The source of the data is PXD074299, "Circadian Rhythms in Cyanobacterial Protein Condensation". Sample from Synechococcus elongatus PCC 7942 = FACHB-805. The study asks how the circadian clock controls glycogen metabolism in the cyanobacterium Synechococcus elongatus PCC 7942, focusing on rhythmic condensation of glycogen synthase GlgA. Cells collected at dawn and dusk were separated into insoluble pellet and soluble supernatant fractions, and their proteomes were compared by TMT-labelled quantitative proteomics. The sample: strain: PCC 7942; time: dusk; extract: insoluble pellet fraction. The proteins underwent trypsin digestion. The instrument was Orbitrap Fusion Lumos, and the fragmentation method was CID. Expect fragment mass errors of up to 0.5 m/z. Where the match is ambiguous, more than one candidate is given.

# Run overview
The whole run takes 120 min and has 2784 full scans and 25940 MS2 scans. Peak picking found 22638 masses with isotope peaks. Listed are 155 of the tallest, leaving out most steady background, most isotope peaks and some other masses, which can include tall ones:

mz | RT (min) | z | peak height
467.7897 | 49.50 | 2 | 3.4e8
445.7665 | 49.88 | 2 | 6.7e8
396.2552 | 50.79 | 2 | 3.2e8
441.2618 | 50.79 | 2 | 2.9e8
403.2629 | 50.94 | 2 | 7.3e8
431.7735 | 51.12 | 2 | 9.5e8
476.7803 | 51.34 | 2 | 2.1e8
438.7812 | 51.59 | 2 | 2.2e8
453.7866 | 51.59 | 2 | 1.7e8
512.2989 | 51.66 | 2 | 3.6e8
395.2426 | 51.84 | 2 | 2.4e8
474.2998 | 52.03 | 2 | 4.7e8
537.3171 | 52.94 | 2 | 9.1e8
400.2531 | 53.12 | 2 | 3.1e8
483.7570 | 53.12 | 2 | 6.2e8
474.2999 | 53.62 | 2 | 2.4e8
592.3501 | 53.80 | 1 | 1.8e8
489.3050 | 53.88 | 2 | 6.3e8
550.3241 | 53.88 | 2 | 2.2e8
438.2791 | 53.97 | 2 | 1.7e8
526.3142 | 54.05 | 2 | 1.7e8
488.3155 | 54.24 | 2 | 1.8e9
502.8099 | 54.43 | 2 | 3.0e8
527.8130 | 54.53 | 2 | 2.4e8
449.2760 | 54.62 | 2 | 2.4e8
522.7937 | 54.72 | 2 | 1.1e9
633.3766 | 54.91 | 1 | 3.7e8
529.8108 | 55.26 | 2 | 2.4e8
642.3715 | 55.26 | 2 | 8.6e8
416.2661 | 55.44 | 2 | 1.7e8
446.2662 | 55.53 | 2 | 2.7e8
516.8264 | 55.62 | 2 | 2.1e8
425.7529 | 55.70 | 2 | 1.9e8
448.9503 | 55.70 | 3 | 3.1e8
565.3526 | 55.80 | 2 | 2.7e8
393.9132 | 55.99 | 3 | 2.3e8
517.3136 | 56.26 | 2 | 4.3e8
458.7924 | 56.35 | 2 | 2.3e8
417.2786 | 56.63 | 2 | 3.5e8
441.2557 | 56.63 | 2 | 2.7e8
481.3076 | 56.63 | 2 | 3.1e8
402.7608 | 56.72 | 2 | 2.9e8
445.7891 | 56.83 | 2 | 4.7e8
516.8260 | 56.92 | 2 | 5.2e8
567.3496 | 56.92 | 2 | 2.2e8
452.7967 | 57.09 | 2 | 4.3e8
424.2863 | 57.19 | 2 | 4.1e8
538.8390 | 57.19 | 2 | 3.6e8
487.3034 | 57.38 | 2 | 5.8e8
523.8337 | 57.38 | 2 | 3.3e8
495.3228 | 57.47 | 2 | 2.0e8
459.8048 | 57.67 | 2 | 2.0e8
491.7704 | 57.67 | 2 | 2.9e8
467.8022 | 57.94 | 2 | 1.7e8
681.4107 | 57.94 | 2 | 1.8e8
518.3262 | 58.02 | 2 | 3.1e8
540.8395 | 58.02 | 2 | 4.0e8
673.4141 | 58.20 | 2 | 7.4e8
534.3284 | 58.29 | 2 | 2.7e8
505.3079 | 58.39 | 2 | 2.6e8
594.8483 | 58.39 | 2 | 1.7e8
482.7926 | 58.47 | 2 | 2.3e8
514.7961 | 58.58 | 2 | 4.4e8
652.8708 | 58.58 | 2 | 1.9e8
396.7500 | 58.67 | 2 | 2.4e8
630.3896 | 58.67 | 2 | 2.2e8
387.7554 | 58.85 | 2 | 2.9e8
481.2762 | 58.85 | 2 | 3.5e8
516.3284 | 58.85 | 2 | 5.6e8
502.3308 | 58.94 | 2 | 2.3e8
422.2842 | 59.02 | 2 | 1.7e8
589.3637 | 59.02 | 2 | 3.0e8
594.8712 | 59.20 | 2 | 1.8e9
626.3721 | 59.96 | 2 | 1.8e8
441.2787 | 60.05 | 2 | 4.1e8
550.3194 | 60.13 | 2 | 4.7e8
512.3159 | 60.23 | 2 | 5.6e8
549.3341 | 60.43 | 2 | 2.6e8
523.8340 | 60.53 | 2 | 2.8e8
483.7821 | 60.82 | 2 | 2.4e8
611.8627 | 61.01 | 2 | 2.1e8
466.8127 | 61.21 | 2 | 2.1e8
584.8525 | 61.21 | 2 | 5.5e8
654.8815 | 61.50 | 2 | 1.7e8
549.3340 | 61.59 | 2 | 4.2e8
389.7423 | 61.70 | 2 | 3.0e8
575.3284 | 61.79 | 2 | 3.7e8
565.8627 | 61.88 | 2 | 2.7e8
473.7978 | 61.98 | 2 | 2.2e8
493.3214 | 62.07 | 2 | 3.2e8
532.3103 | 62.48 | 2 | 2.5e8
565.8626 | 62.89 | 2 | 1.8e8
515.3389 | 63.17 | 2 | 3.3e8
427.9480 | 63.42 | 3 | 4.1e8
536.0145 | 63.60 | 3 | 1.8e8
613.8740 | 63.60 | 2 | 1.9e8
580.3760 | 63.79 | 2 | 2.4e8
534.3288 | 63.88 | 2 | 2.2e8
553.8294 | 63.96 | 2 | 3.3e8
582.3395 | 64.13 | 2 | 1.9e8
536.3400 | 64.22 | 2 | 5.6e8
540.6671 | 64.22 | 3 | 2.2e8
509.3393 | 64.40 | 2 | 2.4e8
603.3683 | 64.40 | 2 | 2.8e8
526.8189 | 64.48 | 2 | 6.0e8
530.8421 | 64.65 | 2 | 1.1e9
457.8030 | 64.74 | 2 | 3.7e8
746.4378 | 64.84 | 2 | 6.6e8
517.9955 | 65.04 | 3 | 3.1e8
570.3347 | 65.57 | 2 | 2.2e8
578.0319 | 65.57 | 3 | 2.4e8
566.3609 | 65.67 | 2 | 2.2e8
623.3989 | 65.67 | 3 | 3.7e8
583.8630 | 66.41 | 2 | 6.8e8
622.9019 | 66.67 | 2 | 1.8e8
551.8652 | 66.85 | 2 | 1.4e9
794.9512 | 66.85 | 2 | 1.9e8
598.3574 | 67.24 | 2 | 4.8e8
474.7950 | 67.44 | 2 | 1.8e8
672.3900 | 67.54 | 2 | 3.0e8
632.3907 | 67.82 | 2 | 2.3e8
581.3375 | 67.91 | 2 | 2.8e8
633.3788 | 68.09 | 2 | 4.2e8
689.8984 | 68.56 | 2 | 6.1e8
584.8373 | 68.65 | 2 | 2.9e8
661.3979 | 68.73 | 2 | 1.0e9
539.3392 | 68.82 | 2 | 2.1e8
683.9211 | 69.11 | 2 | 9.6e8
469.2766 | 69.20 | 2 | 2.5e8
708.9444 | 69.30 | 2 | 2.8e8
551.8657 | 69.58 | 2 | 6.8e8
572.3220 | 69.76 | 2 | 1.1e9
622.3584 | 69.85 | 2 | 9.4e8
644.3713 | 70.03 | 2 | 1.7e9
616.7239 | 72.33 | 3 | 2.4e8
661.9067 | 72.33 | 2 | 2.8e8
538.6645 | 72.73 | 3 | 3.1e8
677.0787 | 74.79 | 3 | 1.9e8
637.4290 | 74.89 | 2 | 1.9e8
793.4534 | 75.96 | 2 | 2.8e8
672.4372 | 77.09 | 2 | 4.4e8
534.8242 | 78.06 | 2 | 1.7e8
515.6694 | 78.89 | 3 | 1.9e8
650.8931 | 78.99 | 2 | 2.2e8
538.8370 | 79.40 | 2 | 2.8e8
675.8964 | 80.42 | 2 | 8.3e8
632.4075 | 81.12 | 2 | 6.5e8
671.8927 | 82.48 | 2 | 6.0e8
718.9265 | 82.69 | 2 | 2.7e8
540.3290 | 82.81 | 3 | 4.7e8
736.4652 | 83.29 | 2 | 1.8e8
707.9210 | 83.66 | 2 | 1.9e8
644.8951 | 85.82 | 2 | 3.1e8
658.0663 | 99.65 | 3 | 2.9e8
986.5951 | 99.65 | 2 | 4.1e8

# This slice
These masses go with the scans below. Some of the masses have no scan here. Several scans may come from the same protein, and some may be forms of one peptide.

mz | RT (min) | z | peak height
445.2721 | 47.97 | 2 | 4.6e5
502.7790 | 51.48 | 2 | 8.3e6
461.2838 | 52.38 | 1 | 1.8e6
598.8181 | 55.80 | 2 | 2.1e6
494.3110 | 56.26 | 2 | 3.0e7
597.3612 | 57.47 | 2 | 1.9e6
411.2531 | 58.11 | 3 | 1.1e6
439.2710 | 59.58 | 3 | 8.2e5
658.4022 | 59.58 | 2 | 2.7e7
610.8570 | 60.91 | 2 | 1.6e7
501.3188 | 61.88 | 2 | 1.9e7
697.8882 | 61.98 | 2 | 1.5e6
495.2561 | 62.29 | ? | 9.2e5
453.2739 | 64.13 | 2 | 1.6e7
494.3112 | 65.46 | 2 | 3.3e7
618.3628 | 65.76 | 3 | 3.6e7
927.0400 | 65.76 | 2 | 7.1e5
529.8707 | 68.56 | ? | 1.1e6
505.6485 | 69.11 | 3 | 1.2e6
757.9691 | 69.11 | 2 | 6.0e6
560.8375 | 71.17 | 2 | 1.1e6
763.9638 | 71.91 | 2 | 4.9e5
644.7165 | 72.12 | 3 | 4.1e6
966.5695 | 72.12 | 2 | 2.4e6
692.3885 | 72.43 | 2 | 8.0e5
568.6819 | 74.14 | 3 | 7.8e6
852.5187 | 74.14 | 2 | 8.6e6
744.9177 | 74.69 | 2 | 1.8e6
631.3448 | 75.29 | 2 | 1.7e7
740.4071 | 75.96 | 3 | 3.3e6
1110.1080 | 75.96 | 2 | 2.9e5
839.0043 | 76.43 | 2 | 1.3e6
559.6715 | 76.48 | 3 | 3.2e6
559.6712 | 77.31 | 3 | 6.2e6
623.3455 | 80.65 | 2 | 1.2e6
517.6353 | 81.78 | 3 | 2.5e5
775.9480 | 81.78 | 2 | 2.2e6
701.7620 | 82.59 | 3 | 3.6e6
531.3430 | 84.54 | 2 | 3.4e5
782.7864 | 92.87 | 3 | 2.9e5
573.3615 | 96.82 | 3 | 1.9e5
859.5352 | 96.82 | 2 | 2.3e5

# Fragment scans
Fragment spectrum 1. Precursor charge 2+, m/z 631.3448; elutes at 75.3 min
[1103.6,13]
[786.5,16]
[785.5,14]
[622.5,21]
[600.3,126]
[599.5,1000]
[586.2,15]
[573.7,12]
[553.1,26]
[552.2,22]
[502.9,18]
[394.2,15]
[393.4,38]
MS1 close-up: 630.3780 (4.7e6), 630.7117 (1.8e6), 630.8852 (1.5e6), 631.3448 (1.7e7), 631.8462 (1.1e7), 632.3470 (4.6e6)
Peak assignments: b(1) 393.4 | precursor-H2O++ 622.5
Best candidate: [TMT6plex]-YM[Oxidation]FLSSIR
How sure: 0.60
Also possible: other 0.40

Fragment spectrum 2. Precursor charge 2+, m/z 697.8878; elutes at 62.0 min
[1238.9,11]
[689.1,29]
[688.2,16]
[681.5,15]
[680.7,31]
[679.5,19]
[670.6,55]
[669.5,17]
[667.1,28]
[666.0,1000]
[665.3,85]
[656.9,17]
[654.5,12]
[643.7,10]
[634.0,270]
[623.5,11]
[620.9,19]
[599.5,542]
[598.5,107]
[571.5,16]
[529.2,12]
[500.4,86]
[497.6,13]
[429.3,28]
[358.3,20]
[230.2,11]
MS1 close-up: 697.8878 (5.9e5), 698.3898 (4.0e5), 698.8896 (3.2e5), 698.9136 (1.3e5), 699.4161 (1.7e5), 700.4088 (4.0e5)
Peak assignments: precursor-H2O++ 689.1
Best candidate: [TMT6plex]-LTQM[Oxidation]M[Oxidation]QIIR
How sure: 0.60
Also possible: other 0.40

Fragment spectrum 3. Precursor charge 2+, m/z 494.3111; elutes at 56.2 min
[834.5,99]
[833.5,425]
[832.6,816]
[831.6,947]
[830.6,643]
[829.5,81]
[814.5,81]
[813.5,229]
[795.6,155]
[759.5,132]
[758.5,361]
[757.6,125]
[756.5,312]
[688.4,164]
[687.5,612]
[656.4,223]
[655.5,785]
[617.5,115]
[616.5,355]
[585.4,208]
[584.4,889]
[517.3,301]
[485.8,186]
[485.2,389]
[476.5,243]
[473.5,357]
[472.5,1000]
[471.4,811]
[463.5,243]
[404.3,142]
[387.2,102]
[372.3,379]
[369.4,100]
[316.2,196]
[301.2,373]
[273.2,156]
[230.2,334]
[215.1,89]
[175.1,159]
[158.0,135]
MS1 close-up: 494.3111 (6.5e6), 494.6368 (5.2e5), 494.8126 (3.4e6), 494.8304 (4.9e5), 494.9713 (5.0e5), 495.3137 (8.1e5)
Peak assignments: y(1)-NH3 158.0 | y(1) 175.1 | y(2)-NH3 215.1 | a(1) 273.2 | b(1) 301.2 | y(3)-NH3 316.2 | b(2) 372.3 | y(4)-NH3 387.2 | y(4) 404.3 | b(3) 471.4 | precursor-H2O++ 485.2 | y(5) 517.3 | b(4) 584.4 | b(4) isotope 585.4 | y(6) 616.5 | y(6) isotope 617.5 | b(5) 655.5 | b(5) isotope 656.4 | y(7) 687.5 | y(7) isotope 688.4 | b(6) 756.5 | b(6) isotope 757.6 | b(7)-H2O 795.6 | b(7) 813.5 | b(7) isotope 814.5
Best candidate: [TMT6plex]-AAVIATGR
How sure: 0.99
Also possible: none found

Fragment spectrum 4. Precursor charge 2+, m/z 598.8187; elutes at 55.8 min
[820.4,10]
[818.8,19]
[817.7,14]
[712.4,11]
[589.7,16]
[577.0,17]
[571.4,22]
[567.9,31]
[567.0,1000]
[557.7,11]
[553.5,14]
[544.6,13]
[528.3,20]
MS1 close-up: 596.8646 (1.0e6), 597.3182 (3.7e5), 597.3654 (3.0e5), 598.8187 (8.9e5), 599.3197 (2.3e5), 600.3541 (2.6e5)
Peak assignments: none made
Best candidate: [TMT6plex]-M[Oxidation]AYTPGVGR
How sure: 0.75
Also possible: other 0.25

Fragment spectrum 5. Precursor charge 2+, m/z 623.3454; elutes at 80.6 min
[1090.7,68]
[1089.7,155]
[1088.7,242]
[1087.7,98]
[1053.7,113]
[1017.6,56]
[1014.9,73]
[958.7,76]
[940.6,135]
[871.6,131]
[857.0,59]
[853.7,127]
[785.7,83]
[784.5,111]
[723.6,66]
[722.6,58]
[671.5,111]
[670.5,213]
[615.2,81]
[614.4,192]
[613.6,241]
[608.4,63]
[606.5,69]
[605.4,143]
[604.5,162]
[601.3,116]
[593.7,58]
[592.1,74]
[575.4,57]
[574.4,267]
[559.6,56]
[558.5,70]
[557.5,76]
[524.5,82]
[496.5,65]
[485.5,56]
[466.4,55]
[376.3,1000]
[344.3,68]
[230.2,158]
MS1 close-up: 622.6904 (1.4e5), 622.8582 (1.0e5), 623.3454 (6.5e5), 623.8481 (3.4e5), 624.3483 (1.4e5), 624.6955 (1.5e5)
Peak assignments: a(2) 496.5 | b(2) 524.5 | y(5)-H2O 557.5 | b(3) 671.5 | y(6) 722.6 | b(4) 784.5 | y(7) 853.7 | b(5) 871.6 | b(6)-H2O 940.6 | b(6) 958.7 | b(7)-H2O 1053.7
Best candidate: [TMT6plex]-YMFLSSIR
How sure: 0.99
Also possible: none found

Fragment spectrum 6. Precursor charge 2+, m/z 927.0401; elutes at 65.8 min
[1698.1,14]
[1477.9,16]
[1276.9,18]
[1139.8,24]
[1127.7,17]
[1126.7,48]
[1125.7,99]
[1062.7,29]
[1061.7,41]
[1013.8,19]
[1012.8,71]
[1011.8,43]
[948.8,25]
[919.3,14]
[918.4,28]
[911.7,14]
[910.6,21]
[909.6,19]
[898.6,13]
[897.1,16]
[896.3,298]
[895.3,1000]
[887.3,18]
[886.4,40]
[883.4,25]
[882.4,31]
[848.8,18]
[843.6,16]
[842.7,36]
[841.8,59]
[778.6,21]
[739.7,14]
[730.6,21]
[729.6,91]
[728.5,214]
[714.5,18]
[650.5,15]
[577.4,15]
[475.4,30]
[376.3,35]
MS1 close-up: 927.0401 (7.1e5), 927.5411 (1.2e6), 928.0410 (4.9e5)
Peak assignments: y(1) 376.3 | y(2) 475.4 | b(3) 577.4 | b(4) 714.5 | y(5) 728.5 | y(5) isotope 729.6 | y(6) 841.8 | y(6) isotope 842.7 | b(6)-NH3 882.4 | precursor-H2O++ 918.4 | y(8) 1011.8 | b(7) 1012.8 | b(7) isotope 1013.8 | b(8) 1125.7 | b(8) isotope 1126.7 | y(9) 1139.8
Best candidate: [TMT6plex]-EM[Oxidation]AHQGLLPGVVK[TMT6plex]
How sure: 0.99
Also possible: none found

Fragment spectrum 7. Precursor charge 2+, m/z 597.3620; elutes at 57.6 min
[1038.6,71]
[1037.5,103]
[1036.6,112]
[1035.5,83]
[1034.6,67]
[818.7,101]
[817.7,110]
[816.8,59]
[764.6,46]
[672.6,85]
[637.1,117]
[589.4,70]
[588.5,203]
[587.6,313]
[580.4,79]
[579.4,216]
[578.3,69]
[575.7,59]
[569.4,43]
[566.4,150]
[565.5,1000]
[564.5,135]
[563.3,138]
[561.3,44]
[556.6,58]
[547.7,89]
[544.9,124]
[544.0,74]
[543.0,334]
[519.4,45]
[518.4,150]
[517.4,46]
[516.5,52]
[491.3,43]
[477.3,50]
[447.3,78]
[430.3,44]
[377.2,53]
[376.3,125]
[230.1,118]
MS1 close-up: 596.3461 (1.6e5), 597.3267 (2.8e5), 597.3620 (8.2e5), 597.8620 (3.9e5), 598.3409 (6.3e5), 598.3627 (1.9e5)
Peak assignments: y(1) 376.3 | y(2) 477.3 | y(5) 764.6
Best candidate: [TMT6plex]-SLSAETK[TMT6plex]
How sure: 0.90
Also possible: none found

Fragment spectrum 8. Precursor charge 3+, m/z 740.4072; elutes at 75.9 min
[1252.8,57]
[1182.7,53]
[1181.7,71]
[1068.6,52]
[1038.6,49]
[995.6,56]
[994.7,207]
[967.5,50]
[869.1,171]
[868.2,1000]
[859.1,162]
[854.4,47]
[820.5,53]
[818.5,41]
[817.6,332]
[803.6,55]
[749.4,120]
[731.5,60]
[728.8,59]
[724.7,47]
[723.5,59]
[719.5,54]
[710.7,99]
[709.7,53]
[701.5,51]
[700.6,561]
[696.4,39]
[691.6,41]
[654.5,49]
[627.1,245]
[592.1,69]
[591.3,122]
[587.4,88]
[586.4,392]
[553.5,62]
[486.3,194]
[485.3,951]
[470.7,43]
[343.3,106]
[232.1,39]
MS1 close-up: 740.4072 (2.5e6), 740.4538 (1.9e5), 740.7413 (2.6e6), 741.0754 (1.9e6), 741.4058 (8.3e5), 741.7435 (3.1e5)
Peak assignments: y(2) 232.1 | b(1) 343.3 | y(5) 485.3 | y(5) isotope 486.3 | b(3) 553.5 | y(6) 586.4 | y(6) isotope 587.4 | b(9)++ 591.3 | b(10)++ 627.1 | b(4) 654.5 | b(11)-H2O++ 691.6 | b(11)++ 700.6 | b(5)-H2O 723.5 | y(7) 749.4 | b(13)++ 817.6 | y(8) 820.5 | b(14)-H2O++ 859.1 | b(14)++ 868.2 | y(9) 967.5 | b(17)++ 994.7 | y(10) 1038.6 | b(8) 1068.6 | b(9) 1181.7 | b(9) isotope 1182.7 | b(10) 1252.8
Best candidate: [TMT6plex]-LPLTSQAQLAM[Oxidation]AYTPGVGR
How sure: 0.99
Also possible: none found

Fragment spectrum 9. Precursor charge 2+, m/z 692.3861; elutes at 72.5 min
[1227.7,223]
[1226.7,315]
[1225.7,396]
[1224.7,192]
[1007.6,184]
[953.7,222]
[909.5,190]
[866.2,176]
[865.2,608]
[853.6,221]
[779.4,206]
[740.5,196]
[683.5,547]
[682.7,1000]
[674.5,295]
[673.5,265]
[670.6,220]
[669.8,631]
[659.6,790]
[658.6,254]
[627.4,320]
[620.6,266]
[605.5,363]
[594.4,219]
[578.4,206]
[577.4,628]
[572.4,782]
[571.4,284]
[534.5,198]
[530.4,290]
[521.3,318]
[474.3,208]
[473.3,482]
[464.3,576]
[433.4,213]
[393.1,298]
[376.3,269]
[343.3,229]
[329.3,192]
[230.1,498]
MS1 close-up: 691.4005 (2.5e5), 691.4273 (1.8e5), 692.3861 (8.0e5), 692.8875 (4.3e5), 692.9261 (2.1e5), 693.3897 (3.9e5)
Peak assignments: y(1) 376.3 | y(2) 433.4 | b(2) 464.3 | y(3) 534.5 | y(4) 605.5 | b(4) 779.4 | y(7) 1007.6
Best candidate: [TMT6plex]-FSWEATGK[TMT6plex]
How sure: 0.90
Also possible: none found

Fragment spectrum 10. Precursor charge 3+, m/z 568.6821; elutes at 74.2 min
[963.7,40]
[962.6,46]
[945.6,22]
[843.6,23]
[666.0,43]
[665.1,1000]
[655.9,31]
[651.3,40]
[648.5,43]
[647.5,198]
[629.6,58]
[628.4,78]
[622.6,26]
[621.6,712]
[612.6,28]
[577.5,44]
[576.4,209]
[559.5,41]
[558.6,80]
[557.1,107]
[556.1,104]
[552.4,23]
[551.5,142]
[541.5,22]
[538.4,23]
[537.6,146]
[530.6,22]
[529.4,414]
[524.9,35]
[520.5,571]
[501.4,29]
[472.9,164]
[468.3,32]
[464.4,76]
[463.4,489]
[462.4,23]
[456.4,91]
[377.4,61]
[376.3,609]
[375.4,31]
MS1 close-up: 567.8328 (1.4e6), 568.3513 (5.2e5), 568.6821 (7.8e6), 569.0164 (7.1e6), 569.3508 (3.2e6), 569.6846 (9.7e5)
Peak assignments: y(1) 376.3 | y(1) isotope 377.4 | y(2) 463.4 | y(2) isotope 464.4 | b(7)++ 472.9 | b(8)-H2O++ 520.5 | b(8)++ or a(3) 529.4 | b(9)-H2O++ 556.1 | y(3) 576.4 | y(3) isotope 577.5 | b(10)++ 621.6 | b(4) 628.4 | y(4) 647.5 | y(4) isotope 648.5 | b(11)++ 665.1
Best candidate: [TMT6plex]-DVLASQTLALSK[TMT6plex]
How sure: 0.99
Also possible: none found

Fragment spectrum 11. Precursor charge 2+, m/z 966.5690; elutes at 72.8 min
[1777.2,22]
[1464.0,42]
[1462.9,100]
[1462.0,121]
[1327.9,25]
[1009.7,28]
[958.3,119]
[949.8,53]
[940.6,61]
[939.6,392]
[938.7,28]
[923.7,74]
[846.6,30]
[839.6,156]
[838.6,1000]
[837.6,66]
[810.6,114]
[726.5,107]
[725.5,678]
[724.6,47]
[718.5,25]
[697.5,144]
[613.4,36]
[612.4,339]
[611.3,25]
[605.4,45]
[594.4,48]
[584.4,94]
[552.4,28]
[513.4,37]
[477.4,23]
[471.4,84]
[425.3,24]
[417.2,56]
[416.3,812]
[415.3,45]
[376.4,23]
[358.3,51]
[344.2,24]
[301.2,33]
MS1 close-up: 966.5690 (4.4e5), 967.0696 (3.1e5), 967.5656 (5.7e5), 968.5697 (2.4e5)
Peak assignments: y(1) 376.4 | b(2) 471.4 | y(2) 477.4 | y(3) 605.4 | y(4) 718.5 | b(5) 810.6 | y(5) 846.6 | b(6) 923.7 | y(6) 1009.7 | b(9) 1327.9 | y(10) 1462.0 | y(10) isotope 1462.9
Best candidate: [TMT6plex]-QLPQNLYQIQTK[TMT6plex]
How sure: 0.90
Also possible: none found

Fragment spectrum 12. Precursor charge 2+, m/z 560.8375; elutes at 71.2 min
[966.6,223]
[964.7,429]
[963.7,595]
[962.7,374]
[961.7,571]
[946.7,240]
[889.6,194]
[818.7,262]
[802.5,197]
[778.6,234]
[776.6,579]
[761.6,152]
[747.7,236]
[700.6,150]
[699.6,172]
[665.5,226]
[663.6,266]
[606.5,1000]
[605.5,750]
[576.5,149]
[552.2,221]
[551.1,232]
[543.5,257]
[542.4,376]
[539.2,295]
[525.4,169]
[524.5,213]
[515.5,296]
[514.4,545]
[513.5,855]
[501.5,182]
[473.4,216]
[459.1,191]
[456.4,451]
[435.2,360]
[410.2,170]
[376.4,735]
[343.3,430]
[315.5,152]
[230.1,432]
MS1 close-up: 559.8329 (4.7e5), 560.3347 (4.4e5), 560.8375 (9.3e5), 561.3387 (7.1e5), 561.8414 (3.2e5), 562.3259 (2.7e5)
Peak assignments: a(1) 315.5 | b(1) 343.3 | b(2) 456.4 | b(3) 513.5 | y(6) 665.5 | b(5) 747.7 | y(7)-NH3 761.6 | y(7) 778.6 | b(6) 818.7 | b(7) 946.7
Best candidate: [TMT6plex]-LLGSFAQR
How sure: 0.99
Also possible: none found

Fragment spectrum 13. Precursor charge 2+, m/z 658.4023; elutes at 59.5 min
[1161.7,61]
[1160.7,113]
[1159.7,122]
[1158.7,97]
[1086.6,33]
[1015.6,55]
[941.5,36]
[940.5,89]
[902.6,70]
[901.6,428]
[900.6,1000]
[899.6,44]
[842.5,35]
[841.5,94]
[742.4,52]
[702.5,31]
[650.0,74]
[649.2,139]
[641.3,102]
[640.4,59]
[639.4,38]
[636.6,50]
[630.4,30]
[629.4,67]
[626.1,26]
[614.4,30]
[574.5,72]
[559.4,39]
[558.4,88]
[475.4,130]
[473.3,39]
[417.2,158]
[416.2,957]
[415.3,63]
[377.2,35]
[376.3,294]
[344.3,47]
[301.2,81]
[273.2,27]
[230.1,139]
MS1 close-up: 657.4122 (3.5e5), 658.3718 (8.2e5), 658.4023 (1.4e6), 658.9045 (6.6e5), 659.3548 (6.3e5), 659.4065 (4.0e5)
Peak assignments: a(1) 273.2 | b(1) 301.2 | y(1) 376.3 | y(1) isotope 377.2 | b(2) 416.2 | b(2) isotope 417.2 | y(2) 475.4 | y(3) 574.5 | b(4) 614.4 | precursor-H2O++ 649.2 | y(4) 702.5 | b(5) 742.4 | b(6) 841.5 | b(6) isotope 842.5 | y(6) 900.6 | y(6) isotope 901.6 | b(7) 940.5 | b(7) isotope 941.5 | y(7) 1015.6
Best candidate: [TMT6plex]-ADPTQVVK[TMT6plex]
How sure: 0.99
Also possible: none found

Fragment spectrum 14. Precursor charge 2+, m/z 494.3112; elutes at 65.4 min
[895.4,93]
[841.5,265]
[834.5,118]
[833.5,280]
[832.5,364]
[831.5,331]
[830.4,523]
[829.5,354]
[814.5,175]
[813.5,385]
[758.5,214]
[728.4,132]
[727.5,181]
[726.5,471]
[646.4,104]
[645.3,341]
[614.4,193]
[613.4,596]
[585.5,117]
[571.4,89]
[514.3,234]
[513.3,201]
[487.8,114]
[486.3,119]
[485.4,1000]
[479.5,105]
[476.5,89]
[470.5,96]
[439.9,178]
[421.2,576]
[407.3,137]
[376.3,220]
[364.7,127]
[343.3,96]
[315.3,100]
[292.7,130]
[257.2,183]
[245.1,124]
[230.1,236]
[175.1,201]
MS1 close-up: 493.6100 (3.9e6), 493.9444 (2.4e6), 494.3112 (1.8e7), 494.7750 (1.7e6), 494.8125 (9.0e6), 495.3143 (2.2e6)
Peak assignments: y(1) 175.1 | y(2)-NH3 245.1 | a(1) 315.3 | b(1) 343.3 | precursor-H2O++ 485.4 | b(3) 514.3 | b(4) 613.4 | b(4) isotope 614.4 | y(6) 645.3 | y(6) isotope 646.4 | b(5) 726.5 | b(5) isotope 727.5 | b(6) 813.5 | b(6) isotope 814.5
Best candidate: [TMT6plex]-LGNVLSR
How sure: 0.50
Also possible: [TMT6plex]-LGNVISR 0.50
Mass alone cannot separate the I and L versions.

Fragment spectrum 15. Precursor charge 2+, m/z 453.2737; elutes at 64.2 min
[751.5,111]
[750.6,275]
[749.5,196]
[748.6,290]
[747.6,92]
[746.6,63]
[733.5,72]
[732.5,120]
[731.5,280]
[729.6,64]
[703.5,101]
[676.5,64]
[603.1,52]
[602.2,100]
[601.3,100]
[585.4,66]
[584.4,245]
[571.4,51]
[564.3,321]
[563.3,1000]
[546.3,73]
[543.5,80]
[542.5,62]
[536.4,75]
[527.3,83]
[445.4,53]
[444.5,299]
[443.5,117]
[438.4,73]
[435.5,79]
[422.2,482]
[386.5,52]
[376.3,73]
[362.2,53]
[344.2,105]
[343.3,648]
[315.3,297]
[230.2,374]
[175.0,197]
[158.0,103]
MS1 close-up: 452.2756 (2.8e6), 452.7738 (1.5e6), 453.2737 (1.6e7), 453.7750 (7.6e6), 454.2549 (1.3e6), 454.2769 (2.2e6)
Peak assignments: none made
Best candidate: no reliable match

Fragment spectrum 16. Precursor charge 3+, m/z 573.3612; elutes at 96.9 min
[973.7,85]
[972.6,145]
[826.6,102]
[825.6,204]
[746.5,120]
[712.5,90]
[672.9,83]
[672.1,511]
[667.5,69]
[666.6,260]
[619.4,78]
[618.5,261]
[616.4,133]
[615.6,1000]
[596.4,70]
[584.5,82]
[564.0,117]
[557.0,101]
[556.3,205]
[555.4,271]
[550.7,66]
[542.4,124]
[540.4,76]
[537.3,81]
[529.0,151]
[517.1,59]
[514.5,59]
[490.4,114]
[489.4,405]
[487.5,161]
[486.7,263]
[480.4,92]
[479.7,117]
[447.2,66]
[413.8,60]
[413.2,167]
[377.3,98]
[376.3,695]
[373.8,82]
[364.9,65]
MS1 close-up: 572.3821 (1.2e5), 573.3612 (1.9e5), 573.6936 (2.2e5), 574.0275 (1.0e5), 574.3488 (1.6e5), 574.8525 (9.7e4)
Peak assignments: y(4)++ 373.8 | y(1) 376.3 | y(1) isotope 377.3 | b(5)++ 413.2 | y(5)++ 447.2 | b(6)++ 486.7 | y(2) 489.4 | y(2) isotope 490.4 | b(7)++ 550.7 | b(3) 584.5 | b(8)++ 615.6 | y(3) 618.5 | y(3) isotope 619.4 | b(9)++ 672.1 | b(4) 712.5 | y(4) 746.5 | b(5) 825.6 | b(5) isotope 826.6 | b(6) 972.6 | b(6) isotope 973.7
Best candidate: [TMT6plex]-QLIQLFQELK[TMT6plex]
How sure: 0.99
Also possible: none found

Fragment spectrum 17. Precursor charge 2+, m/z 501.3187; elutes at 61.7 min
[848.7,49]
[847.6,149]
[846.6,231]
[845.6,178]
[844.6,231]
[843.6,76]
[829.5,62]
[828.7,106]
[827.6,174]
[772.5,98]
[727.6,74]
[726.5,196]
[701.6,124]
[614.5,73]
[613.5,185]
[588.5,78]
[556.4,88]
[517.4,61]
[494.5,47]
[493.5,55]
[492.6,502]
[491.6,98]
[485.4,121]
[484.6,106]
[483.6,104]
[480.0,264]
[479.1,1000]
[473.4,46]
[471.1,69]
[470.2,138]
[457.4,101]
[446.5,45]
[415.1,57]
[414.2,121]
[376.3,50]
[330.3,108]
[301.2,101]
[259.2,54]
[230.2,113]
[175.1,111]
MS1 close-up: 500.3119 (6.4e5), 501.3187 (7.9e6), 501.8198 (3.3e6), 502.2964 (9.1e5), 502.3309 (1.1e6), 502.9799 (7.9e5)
Peak assignments: y(1) 175.1 | b(1) 301.2 | b(2) 414.2 | y(4) 446.5 | a(3) 457.4 | b(3) 485.4 | precursor-H2O++ 492.6 | y(5) 517.4 | b(4) 556.4 | y(6) 588.5 | b(5) 613.5 | b(5) isotope 614.5 | y(7) 701.6 | b(6) 726.5 | b(6) isotope 727.6 | b(7) 827.6 | b(7) isotope 828.7
Best candidate: [TMT6plex]-ALAAGLTR
How sure: 0.99
Also possible: none found

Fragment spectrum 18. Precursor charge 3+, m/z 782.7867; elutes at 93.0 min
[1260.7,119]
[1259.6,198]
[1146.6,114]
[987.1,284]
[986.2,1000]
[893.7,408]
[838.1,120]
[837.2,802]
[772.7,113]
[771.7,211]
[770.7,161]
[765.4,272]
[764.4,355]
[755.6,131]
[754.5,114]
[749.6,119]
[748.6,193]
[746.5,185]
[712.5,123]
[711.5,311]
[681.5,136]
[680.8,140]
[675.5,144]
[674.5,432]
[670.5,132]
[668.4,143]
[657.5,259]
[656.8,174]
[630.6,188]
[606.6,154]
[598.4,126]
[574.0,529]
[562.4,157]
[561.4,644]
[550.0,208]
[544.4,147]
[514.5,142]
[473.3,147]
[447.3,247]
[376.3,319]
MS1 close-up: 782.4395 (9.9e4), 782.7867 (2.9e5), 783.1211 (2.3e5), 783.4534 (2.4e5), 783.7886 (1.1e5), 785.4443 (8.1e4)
Peak assignments: y(1) 376.3 | y(2) 447.3 | y(8)++ or y(3)-NH3 544.4 | y(3) 561.4 | y(3) isotope 562.4 | b(8)++ 574.0 | b(9)++ 630.6 | y(4) 674.5 | y(4) isotope 675.5 | b(10)++ 680.8 | b(13)++ 837.2 | b(14)++ 893.7 | b(16)++ 986.2 | b(8) 1146.6 | b(9) 1259.6 | b(9) isotope 1260.7
Best candidate: [TMT6plex]-LLM[Oxidation]SQEQAITQAILNAK[TMT6plex]
How sure: 0.99
Also possible: none found

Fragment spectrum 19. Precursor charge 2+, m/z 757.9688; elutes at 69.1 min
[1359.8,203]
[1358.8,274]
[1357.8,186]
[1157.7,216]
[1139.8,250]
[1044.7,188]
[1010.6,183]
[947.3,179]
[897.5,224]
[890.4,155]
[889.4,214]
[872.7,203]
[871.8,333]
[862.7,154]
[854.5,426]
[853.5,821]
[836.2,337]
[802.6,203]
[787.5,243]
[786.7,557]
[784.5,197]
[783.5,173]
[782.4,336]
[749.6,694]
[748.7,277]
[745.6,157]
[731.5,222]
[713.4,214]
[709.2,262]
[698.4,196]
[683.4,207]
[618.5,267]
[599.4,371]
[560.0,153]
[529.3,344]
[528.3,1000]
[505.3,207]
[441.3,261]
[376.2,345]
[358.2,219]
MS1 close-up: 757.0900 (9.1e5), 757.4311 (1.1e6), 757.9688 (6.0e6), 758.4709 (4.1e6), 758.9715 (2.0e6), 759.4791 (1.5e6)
Peak assignments: b(1) 358.2 | y(1) 376.2 | y(2) 505.3 | y(3) 618.5 | b(4) 713.4 | y(4) 731.5 | b(5) 784.5 | y(5) 802.6 | b(6) 897.5 | b(7) 1010.6 | y(7) 1044.7 | b(8) 1139.8 | y(8) 1157.7
Best candidate: [TMT6plex]-QLNQALLEK[TMT6plex]
How sure: 0.99
Also possible: none found

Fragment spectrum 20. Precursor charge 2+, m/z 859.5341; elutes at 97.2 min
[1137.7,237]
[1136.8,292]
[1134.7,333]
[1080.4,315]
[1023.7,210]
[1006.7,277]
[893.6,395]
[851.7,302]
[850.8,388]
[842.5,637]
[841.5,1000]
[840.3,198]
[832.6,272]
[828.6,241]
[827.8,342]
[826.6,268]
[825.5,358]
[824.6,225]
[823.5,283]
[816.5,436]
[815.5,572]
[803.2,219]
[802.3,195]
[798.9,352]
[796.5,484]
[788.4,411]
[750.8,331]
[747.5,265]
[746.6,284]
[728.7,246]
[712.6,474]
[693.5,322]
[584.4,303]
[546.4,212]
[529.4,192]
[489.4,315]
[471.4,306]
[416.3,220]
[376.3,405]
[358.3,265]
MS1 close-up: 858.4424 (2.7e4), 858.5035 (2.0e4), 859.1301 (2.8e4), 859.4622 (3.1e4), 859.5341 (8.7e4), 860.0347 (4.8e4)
The same neutral mass as scan 16, in a different charge state and at about the same time. Recurring here: that scan's b(3), b(4), b(5), y(1), y(2) and y(4).
Peak assignments: b(1) 358.3 | y(1) 376.3 | b(2) or y(2)-H2O 471.4 | y(2) 489.4 | b(3) 584.4 | b(4) 712.6 | y(4) 746.6 | b(5) 825.5 | precursor-H2O++ 850.8 | y(5) 893.6 | y(6) 1006.7 | y(7) 1134.7
Best candidate: [TMT6plex]-QLIQLFQELK[TMT6plex]
How sure: 0.99
Also possible: none found

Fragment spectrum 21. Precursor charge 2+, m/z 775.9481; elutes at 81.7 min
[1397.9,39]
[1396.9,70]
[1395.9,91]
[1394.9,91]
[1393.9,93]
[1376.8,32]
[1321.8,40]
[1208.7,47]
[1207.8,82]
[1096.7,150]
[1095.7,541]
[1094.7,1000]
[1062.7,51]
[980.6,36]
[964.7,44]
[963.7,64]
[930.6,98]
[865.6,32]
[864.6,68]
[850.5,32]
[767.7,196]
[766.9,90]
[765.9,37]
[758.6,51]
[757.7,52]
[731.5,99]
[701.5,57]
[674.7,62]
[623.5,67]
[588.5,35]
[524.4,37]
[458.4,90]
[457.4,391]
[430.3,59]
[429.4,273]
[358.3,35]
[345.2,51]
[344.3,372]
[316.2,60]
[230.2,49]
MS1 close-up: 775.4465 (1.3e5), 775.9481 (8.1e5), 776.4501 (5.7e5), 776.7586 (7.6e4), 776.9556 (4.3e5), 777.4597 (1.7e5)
Peak assignments: a(1) 316.2 | b(1) 344.3 | a(2) 429.4 | b(2) 457.4 | b(2) isotope 458.4 | y(6) 588.5 | b(4) 701.5 | precursor-H2O++ 766.9 | precursor-NH3++ 767.7 | y(8) 850.5 | b(5) 864.6 | b(5) isotope 865.6 | b(6) 963.7 | b(6) isotope 964.7 | y(9)-NH3 980.6 | b(7) 1062.7 | y(10) 1094.7 | y(10) isotope 1095.7 | y(11) 1207.8 | y(11) isotope 1208.7 | b(11) 1376.8
Best candidate: [TMT6plex]-NIPFYVVSGGLR
How sure: 0.99
Also possible: none found

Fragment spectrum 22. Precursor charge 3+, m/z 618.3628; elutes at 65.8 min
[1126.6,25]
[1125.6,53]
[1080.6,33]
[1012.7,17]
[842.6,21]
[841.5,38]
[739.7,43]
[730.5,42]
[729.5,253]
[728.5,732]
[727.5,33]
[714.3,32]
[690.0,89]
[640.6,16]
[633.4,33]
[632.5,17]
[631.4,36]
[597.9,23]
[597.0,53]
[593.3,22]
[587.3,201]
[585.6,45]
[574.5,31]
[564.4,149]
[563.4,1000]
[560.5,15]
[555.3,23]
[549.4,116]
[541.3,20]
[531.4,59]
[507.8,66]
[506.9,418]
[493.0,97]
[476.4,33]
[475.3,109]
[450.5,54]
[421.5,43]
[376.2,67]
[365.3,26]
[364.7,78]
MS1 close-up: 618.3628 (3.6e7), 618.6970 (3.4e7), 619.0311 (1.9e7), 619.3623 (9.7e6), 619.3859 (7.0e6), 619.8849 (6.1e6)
Same neutral mass as scan 6, in a different charge state and at about the same time. Recurring here: scan 6's b(4), b(8), y(1), y(2), y(5) and y(6).
Peak assignments: y(5)++ 364.7 | y(1) 376.2 | y(6)++ 421.5 | y(2) 475.3 | y(2) isotope 476.4 | b(8)++ 563.4 | y(3) 574.5 | y(4) 631.4 | y(4) isotope 632.5 | b(11)++ 690.0 | b(4) 714.3 | y(5) 728.5 | y(5) isotope 729.5 | y(6) 841.5 | y(6) isotope 842.6 | b(8) 1125.6 | b(8) isotope 1126.6
Best candidate: [TMT6plex]-EM[Oxidation]AHQGLLPGVVK[TMT6plex]
How sure: 0.99
Also possible: none found

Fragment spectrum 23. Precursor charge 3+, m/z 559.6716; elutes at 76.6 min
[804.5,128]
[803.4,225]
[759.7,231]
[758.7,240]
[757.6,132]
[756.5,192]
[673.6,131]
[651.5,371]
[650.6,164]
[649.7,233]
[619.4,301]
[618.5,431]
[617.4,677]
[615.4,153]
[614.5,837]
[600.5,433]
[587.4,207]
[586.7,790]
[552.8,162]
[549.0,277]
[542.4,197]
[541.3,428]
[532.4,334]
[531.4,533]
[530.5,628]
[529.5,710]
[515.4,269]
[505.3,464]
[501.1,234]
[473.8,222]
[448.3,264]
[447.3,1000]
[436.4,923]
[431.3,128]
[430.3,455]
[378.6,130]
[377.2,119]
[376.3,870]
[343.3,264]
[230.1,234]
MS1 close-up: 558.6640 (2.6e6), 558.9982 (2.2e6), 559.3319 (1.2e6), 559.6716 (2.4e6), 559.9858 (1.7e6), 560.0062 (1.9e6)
Peak assignments: y(1) 376.3 | y(6)++ 430.3 | b(6)-H2O++ 436.4 | b(7)++ 473.8 | y(2) 505.3 | b(9)++ 586.7
Best candidate: [TMT6plex]-M[Oxidation]VQLTAGLLEK[TMT6plex]
How sure: 0.99
Also possible: none found

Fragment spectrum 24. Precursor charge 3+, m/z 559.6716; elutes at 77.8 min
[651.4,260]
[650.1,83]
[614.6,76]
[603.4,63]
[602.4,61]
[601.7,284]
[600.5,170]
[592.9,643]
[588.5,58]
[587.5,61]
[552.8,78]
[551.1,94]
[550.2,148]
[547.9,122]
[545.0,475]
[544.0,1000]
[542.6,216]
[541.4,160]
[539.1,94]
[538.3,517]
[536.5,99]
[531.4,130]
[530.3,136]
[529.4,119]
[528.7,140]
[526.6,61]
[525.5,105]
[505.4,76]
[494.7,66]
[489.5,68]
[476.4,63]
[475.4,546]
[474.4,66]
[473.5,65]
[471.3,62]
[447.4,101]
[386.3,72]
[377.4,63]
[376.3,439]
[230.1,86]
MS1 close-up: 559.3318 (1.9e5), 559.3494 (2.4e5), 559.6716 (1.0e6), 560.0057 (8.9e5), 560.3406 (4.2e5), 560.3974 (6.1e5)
Peak assignments: y(1) 376.3 | y(1) isotope 377.4 | y(2) 475.4 | y(2) isotope 476.4 | b(8)-H2O++ 536.5 | b(3) 541.4 | b(9)-H2O++ 592.9 | b(9)++ 601.7 | b(10)++ 651.4
Best candidate: [TMT6plex]-PITADNFTIVK[TMT6plex]
How sure: 0.80
Also possible: other 0.20

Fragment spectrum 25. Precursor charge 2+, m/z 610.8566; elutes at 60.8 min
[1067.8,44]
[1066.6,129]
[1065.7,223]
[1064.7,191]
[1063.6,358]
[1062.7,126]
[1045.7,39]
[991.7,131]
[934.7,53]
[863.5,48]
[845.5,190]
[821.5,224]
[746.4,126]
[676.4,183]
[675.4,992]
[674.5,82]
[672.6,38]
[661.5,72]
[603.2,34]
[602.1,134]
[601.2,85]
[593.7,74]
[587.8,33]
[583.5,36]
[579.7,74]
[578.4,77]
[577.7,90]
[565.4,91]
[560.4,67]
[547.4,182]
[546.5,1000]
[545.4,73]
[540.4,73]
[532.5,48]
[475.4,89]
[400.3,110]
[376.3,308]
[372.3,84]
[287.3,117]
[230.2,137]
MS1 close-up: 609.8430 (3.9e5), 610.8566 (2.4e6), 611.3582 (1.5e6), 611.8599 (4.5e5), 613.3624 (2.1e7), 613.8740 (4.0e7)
Peak assignments: b(1) 287.3 | a(2) 372.3 | y(1) 376.3 | b(2) 400.3 | y(2) 475.4 | a(3) 532.5 | y(3) 546.5 | y(3) isotope 547.4 | b(3) 560.4 | precursor-H2O++ 602.1 | y(4) 661.5 | b(4) 675.4 | b(4) isotope 676.4 | b(5) 746.4 | y(5) 821.5 | b(6) 845.5 | y(6) 934.7
Best candidate: [TMT6plex]-GIC[Carbamidomethyl]DAVK[TMT6plex]
How sure: 0.99
Also possible: none found

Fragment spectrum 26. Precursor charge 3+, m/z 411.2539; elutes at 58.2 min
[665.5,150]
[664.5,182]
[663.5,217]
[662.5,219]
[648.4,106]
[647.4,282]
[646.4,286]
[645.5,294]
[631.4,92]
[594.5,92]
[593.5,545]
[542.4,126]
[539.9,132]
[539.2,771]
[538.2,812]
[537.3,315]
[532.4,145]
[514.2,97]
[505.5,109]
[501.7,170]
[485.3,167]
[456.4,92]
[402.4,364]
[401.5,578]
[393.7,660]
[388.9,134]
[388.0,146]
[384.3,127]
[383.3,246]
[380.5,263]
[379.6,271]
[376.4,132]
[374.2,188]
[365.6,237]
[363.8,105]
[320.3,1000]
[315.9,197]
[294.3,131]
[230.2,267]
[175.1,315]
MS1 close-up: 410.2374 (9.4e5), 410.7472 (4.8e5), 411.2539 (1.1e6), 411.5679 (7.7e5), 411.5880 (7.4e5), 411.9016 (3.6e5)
Peak assignments: y(1) 175.1 | y(6)++ 320.3 | b(5)++ 374.2 | b(2) 456.4 | y(4) 485.3 | y(5) 542.4 | b(3) 593.5 | b(3) isotope 594.5
Best candidate: [TMT6plex]-LLHPGPVNR
How sure: 0.99
Also possible: none found

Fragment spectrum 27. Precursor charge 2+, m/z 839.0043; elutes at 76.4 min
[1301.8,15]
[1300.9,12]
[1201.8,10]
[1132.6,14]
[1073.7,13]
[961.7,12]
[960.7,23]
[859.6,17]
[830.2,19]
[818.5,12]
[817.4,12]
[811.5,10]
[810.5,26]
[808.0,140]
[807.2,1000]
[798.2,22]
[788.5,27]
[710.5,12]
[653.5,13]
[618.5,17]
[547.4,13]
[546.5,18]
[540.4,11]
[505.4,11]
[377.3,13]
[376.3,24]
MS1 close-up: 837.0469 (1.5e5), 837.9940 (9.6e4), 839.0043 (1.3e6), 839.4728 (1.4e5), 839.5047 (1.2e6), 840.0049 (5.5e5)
Peak assignments: y(1) 376.3 | y(2) 505.4 | y(3) 618.5 | y(5) 788.5 | b(5) 818.5 | y(7) 960.7 | y(7) isotope 961.7
Best candidate: [TMT6plex]-M[Oxidation]VQLTAGLLEK[TMT6plex]
How sure: 0.90
Also possible: none found

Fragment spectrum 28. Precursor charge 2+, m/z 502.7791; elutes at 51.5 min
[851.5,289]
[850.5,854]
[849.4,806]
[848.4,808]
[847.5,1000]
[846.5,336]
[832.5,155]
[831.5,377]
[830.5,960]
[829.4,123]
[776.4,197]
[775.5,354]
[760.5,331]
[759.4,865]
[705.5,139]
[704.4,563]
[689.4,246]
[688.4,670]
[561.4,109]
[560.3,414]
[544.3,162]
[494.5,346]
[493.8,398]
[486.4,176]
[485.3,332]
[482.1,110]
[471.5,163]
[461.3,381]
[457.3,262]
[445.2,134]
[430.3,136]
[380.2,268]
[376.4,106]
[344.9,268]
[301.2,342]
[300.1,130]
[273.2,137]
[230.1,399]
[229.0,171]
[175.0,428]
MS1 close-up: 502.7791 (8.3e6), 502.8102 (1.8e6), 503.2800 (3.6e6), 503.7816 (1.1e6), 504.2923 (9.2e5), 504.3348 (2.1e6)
Peak assignments: y(1) 175.0 | a(1) or y(5)++ 273.2 | y(3)-NH3 300.1 | b(1) 301.2 | y(4) 445.2 | b(2) 461.3 | precursor-H2O++ 493.8 | y(5) 544.3 | b(3) 560.3 | b(3) isotope 561.4 | b(4) 688.4 | b(4) isotope 689.4 | y(6) 704.4 | y(6) isotope 705.5 | b(5) 759.4 | b(5) isotope 760.5 | b(6) 830.5 | b(6) isotope 831.5
Best candidate: [TMT6plex]-AC[Carbamidomethyl]VQAAR
How sure: 0.99
Also possible: none found

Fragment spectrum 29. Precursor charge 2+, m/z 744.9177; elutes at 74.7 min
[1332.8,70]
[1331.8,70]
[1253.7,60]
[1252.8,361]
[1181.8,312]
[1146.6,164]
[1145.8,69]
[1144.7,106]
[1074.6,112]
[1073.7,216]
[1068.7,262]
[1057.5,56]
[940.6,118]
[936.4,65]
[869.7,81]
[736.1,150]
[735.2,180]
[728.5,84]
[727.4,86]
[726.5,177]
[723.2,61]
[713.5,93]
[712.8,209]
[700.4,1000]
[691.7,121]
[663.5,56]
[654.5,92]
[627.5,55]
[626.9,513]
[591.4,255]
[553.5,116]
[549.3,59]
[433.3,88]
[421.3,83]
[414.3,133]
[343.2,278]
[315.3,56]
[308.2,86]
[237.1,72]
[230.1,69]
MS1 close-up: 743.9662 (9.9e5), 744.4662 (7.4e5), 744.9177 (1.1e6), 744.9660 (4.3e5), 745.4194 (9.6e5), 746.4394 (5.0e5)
Relative to scan 8, the neutral mass is about 730.38 Da lighter. The peaks in common include that scan's b(1), b(3), b(4), b(8), b(9) and b(10). Moved by the same mass: that scan's y(9) to 237.1 (y(2) here), y(10) to 308.2 (y(3) here).
Peak assignments: y(2) 237.1 | y(3) 308.2 | a(1) 315.3 | b(1) 343.2 | y(4) 421.3 | y(5) 549.3 | b(3) 553.5 | b(4) 654.5 | a(5) 713.5 | b(6) 869.7 | y(9) 936.4 | b(7) 940.6 | b(8) 1068.7 | y(11) 1146.6 | b(9) 1181.8 | b(10) 1252.8 | b(10) isotope 1253.7
Best candidate: [TMT6plex]-LPLTSQAQLAM[Oxidation]A
How sure: 0.99
Also possible: none found

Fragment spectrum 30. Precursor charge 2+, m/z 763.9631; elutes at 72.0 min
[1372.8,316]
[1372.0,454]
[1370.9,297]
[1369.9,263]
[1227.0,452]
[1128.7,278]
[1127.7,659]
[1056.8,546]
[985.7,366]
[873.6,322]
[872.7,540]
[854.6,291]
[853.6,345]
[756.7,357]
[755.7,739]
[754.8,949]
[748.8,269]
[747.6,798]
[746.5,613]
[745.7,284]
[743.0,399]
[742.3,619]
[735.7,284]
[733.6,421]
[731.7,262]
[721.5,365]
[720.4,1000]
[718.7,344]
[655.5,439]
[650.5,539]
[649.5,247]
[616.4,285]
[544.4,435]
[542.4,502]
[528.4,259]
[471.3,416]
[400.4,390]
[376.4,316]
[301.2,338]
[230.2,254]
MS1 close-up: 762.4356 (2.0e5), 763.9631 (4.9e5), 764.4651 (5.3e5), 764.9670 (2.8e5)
Peak assignments: b(1) 301.2 | b(2) 400.4 | b(3) 471.3 | b(4) 542.4 | y(5) 544.4 | b(5) 655.5 | precursor-H2O++ 754.8 | y(8) 872.7 | y(8) isotope 873.6 | y(9) 985.7 | y(10) 1056.8 | y(11) 1127.7 | y(11) isotope 1128.7 | y(12) 1227.0
Best candidate: [TMT6plex]-AVAALTQVGLAQR
How sure: 0.99
Also possible: none found

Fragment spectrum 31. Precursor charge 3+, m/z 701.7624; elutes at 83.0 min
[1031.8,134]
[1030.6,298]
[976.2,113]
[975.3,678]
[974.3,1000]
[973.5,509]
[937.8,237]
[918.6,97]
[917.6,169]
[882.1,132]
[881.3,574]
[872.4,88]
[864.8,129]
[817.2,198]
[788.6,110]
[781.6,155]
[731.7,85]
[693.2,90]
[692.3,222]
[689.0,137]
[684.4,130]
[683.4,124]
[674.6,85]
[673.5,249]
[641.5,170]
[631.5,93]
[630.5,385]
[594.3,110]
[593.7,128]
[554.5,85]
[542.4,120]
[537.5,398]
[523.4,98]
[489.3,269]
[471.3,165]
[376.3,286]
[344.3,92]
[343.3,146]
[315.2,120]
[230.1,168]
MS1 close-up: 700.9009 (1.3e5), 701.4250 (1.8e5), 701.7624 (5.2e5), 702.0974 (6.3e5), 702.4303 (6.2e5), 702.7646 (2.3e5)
Peak assignments: a(1) 315.2 | b(1) 343.3 | y(1) 376.3 | b(2) 471.3 | y(2) 489.3 | b(7)++ 537.5 | b(3) 542.4 | y(8)++ 594.3 | b(4) 641.5 | y(11)++ 781.6 | b(5) 788.6 | y(12)++ 817.2 | b(13)++ 864.8 | y(13)++ 881.3 | b(6) 917.6 | b(6) isotope 918.6 | y(7) 1030.6 | y(7) isotope 1031.8
Best candidate: [TMT6plex]-IQAVFERPYAPLLK[TMT6plex]
How sure: 0.99
Also possible: none found

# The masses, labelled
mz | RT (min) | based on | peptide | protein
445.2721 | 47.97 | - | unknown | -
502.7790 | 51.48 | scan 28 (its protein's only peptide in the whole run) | [TMT6plex]-AC[Carbamidomethyl]VQAAR | YjgF-like protein (Q31PL7) (rests on one peptide)
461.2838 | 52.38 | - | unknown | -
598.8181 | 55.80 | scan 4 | [TMT6plex]-M[Oxidation]AYTPGVGR (uncertain) | Malate dehydrogenase (Oxaloacetate decarboxylating) (Q31NP2), if the peptide is right
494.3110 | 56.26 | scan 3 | [TMT6plex]-AAVIATGR | Malate dehydrogenase (Oxaloacetate decarboxylating) (Q31NP2)
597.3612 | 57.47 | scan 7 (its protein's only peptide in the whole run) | [TMT6plex]-SLSAETK[TMT6plex] | cpcS (rests on one peptide)
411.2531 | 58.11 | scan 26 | [TMT6plex]-LLHPGPVNR | pyrB
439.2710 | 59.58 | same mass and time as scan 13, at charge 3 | [TMT6plex]-ADPTQVVK[TMT6plex] | proS
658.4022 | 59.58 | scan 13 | [TMT6plex]-ADPTQVVK[TMT6plex] | proS
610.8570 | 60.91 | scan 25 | [TMT6plex]-GIC[Carbamidomethyl]DAVK[TMT6plex] | Universal stress protein (Q31NN7)
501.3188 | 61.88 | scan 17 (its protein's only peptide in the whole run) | [TMT6plex]-ALAAGLTR | DUF1995 domain-containing protein (Q31LV9) (rests on one peptide)
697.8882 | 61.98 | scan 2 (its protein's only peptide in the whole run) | [TMT6plex]-LTQM[Oxidation]M[Oxidation]QIIR (uncertain) | Uncharacterized protein (Q31LN3), if the peptide is right (rests on one peptide)
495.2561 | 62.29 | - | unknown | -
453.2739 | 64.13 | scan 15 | unknown | -
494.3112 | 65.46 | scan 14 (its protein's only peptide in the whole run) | [TMT6plex]-LGNVLSR (I or L uncertain) | NaH1 (rests on one peptide)
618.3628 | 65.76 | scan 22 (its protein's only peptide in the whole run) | [TMT6plex]-EM[Oxidation]AHQGLLPGVVK[TMT6plex] | rpsN (rests on one peptide)
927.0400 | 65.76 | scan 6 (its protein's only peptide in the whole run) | [TMT6plex]-EM[Oxidation]AHQGLLPGVVK[TMT6plex] | rpsN (rests on one peptide)
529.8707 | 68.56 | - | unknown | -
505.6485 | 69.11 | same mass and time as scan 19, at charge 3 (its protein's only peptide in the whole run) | [TMT6plex]-QLNQALLEK[TMT6plex] | argF (rests on one peptide)
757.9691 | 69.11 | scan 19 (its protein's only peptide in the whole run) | [TMT6plex]-QLNQALLEK[TMT6plex] | argF (rests on one peptide)
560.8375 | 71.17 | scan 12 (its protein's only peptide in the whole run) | [TMT6plex]-LLGSFAQR | tetrahydrofolate synthase (Q31PP5) (rests on one peptide)
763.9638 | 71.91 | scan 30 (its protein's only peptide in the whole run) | [TMT6plex]-AVAALTQVGLAQR | ATPase (Q31NC5) (rests on one peptide)
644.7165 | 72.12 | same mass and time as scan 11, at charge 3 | [TMT6plex]-QLPQNLYQIQTK[TMT6plex] | proS
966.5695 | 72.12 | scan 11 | [TMT6plex]-QLPQNLYQIQTK[TMT6plex] | proS
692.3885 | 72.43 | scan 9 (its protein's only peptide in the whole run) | [TMT6plex]-FSWEATGK[TMT6plex] | Probable glycosyltransferase (Q31LL1) (rests on one peptide)
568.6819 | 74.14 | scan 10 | [TMT6plex]-DVLASQTLALSK[TMT6plex] | leuC
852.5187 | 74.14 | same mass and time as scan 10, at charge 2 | [TMT6plex]-DVLASQTLALSK[TMT6plex] | leuC
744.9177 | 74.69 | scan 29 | [TMT6plex]-LPLTSQAQLAM[Oxidation]A | Malate dehydrogenase (Oxaloacetate decarboxylating) (Q31NP2)
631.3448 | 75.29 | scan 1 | [TMT6plex]-YM[Oxidation]FLSSIR (uncertain) | PRC-barrel domain-containing protein (Q31LJ5), if the peptide is right
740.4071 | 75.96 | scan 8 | [TMT6plex]-LPLTSQAQLAM[Oxidation]AYTPGVGR | Malate dehydrogenase (Oxaloacetate decarboxylating) (Q31NP2)
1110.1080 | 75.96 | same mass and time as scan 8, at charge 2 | [TMT6plex]-LPLTSQAQLAM[Oxidation]AYTPGVGR | Malate dehydrogenase (Oxaloacetate decarboxylating) (Q31NP2)
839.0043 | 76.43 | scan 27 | [TMT6plex]-M[Oxidation]VQLTAGLLEK[TMT6plex] | PRC-barrel domain-containing protein (Q31LJ5)
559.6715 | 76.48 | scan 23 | [TMT6plex]-M[Oxidation]VQLTAGLLEK[TMT6plex] | PRC-barrel domain-containing protein (Q31LJ5)
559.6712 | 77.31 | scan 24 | [TMT6plex]-PITADNFTIVK[TMT6plex] (uncertain) | Uncharacterized protein (Q31NA5), if the peptide is right
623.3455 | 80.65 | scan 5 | [TMT6plex]-YMFLSSIR | PRC-barrel domain-containing protein (Q31LJ5)
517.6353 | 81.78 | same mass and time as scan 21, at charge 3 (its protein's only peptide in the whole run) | [TMT6plex]-NIPFYVVSGGLR | 2-hydroxy-3-keto-5-methylthiopentenyl-1-phosphate phosphatase (Q31QX7) (rests on one peptide)
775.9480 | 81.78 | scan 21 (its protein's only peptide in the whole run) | [TMT6plex]-NIPFYVVSGGLR | 2-hydroxy-3-keto-5-methylthiopentenyl-1-phosphate phosphatase (Q31QX7) (rests on one peptide)
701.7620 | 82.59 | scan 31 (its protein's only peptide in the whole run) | [TMT6plex]-IQAVFERPYAPLLK[TMT6plex] | acid phosphatase (Q31Q50) (rests on one peptide)
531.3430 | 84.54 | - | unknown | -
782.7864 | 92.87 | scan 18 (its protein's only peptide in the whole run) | [TMT6plex]-LLM[Oxidation]SQEQAITQAILNAK[TMT6plex] | HNH nuclease domain-containing protein (Q31KT2) (rests on one peptide)
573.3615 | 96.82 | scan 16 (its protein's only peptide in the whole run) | [TMT6plex]-QLIQLFQELK[TMT6plex] | ATPase (Q31QS7) (rests on one peptide)
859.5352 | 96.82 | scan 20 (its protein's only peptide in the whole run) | [TMT6plex]-QLIQLFQELK[TMT6plex] | ATPase (Q31QS7) (rests on one peptide)

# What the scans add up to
- Scans 3, 8 and 29: 3 peptides of Malate dehydrogenase (Oxaloacetate decarboxylating) (Synpcc7942_1297, Q31NP2). These scans cover residues 104-122 and 374-381 of its 469 residues. Scan 4 may belong here too.
- Scans 5, 23 and 27: 2 peptides of PRC-barrel domain-containing protein (Synpcc7942_2044, Q31LJ5). These scans cover residues 61-68 and 168-178 of its 337 residues. Scan 1 may belong here too.
- Scans 11 and 13: 2 peptides of Proline--tRNA ligase (proS, Q31LT0). These scans cover residues 130-141 and 274-281 of its 600 residues.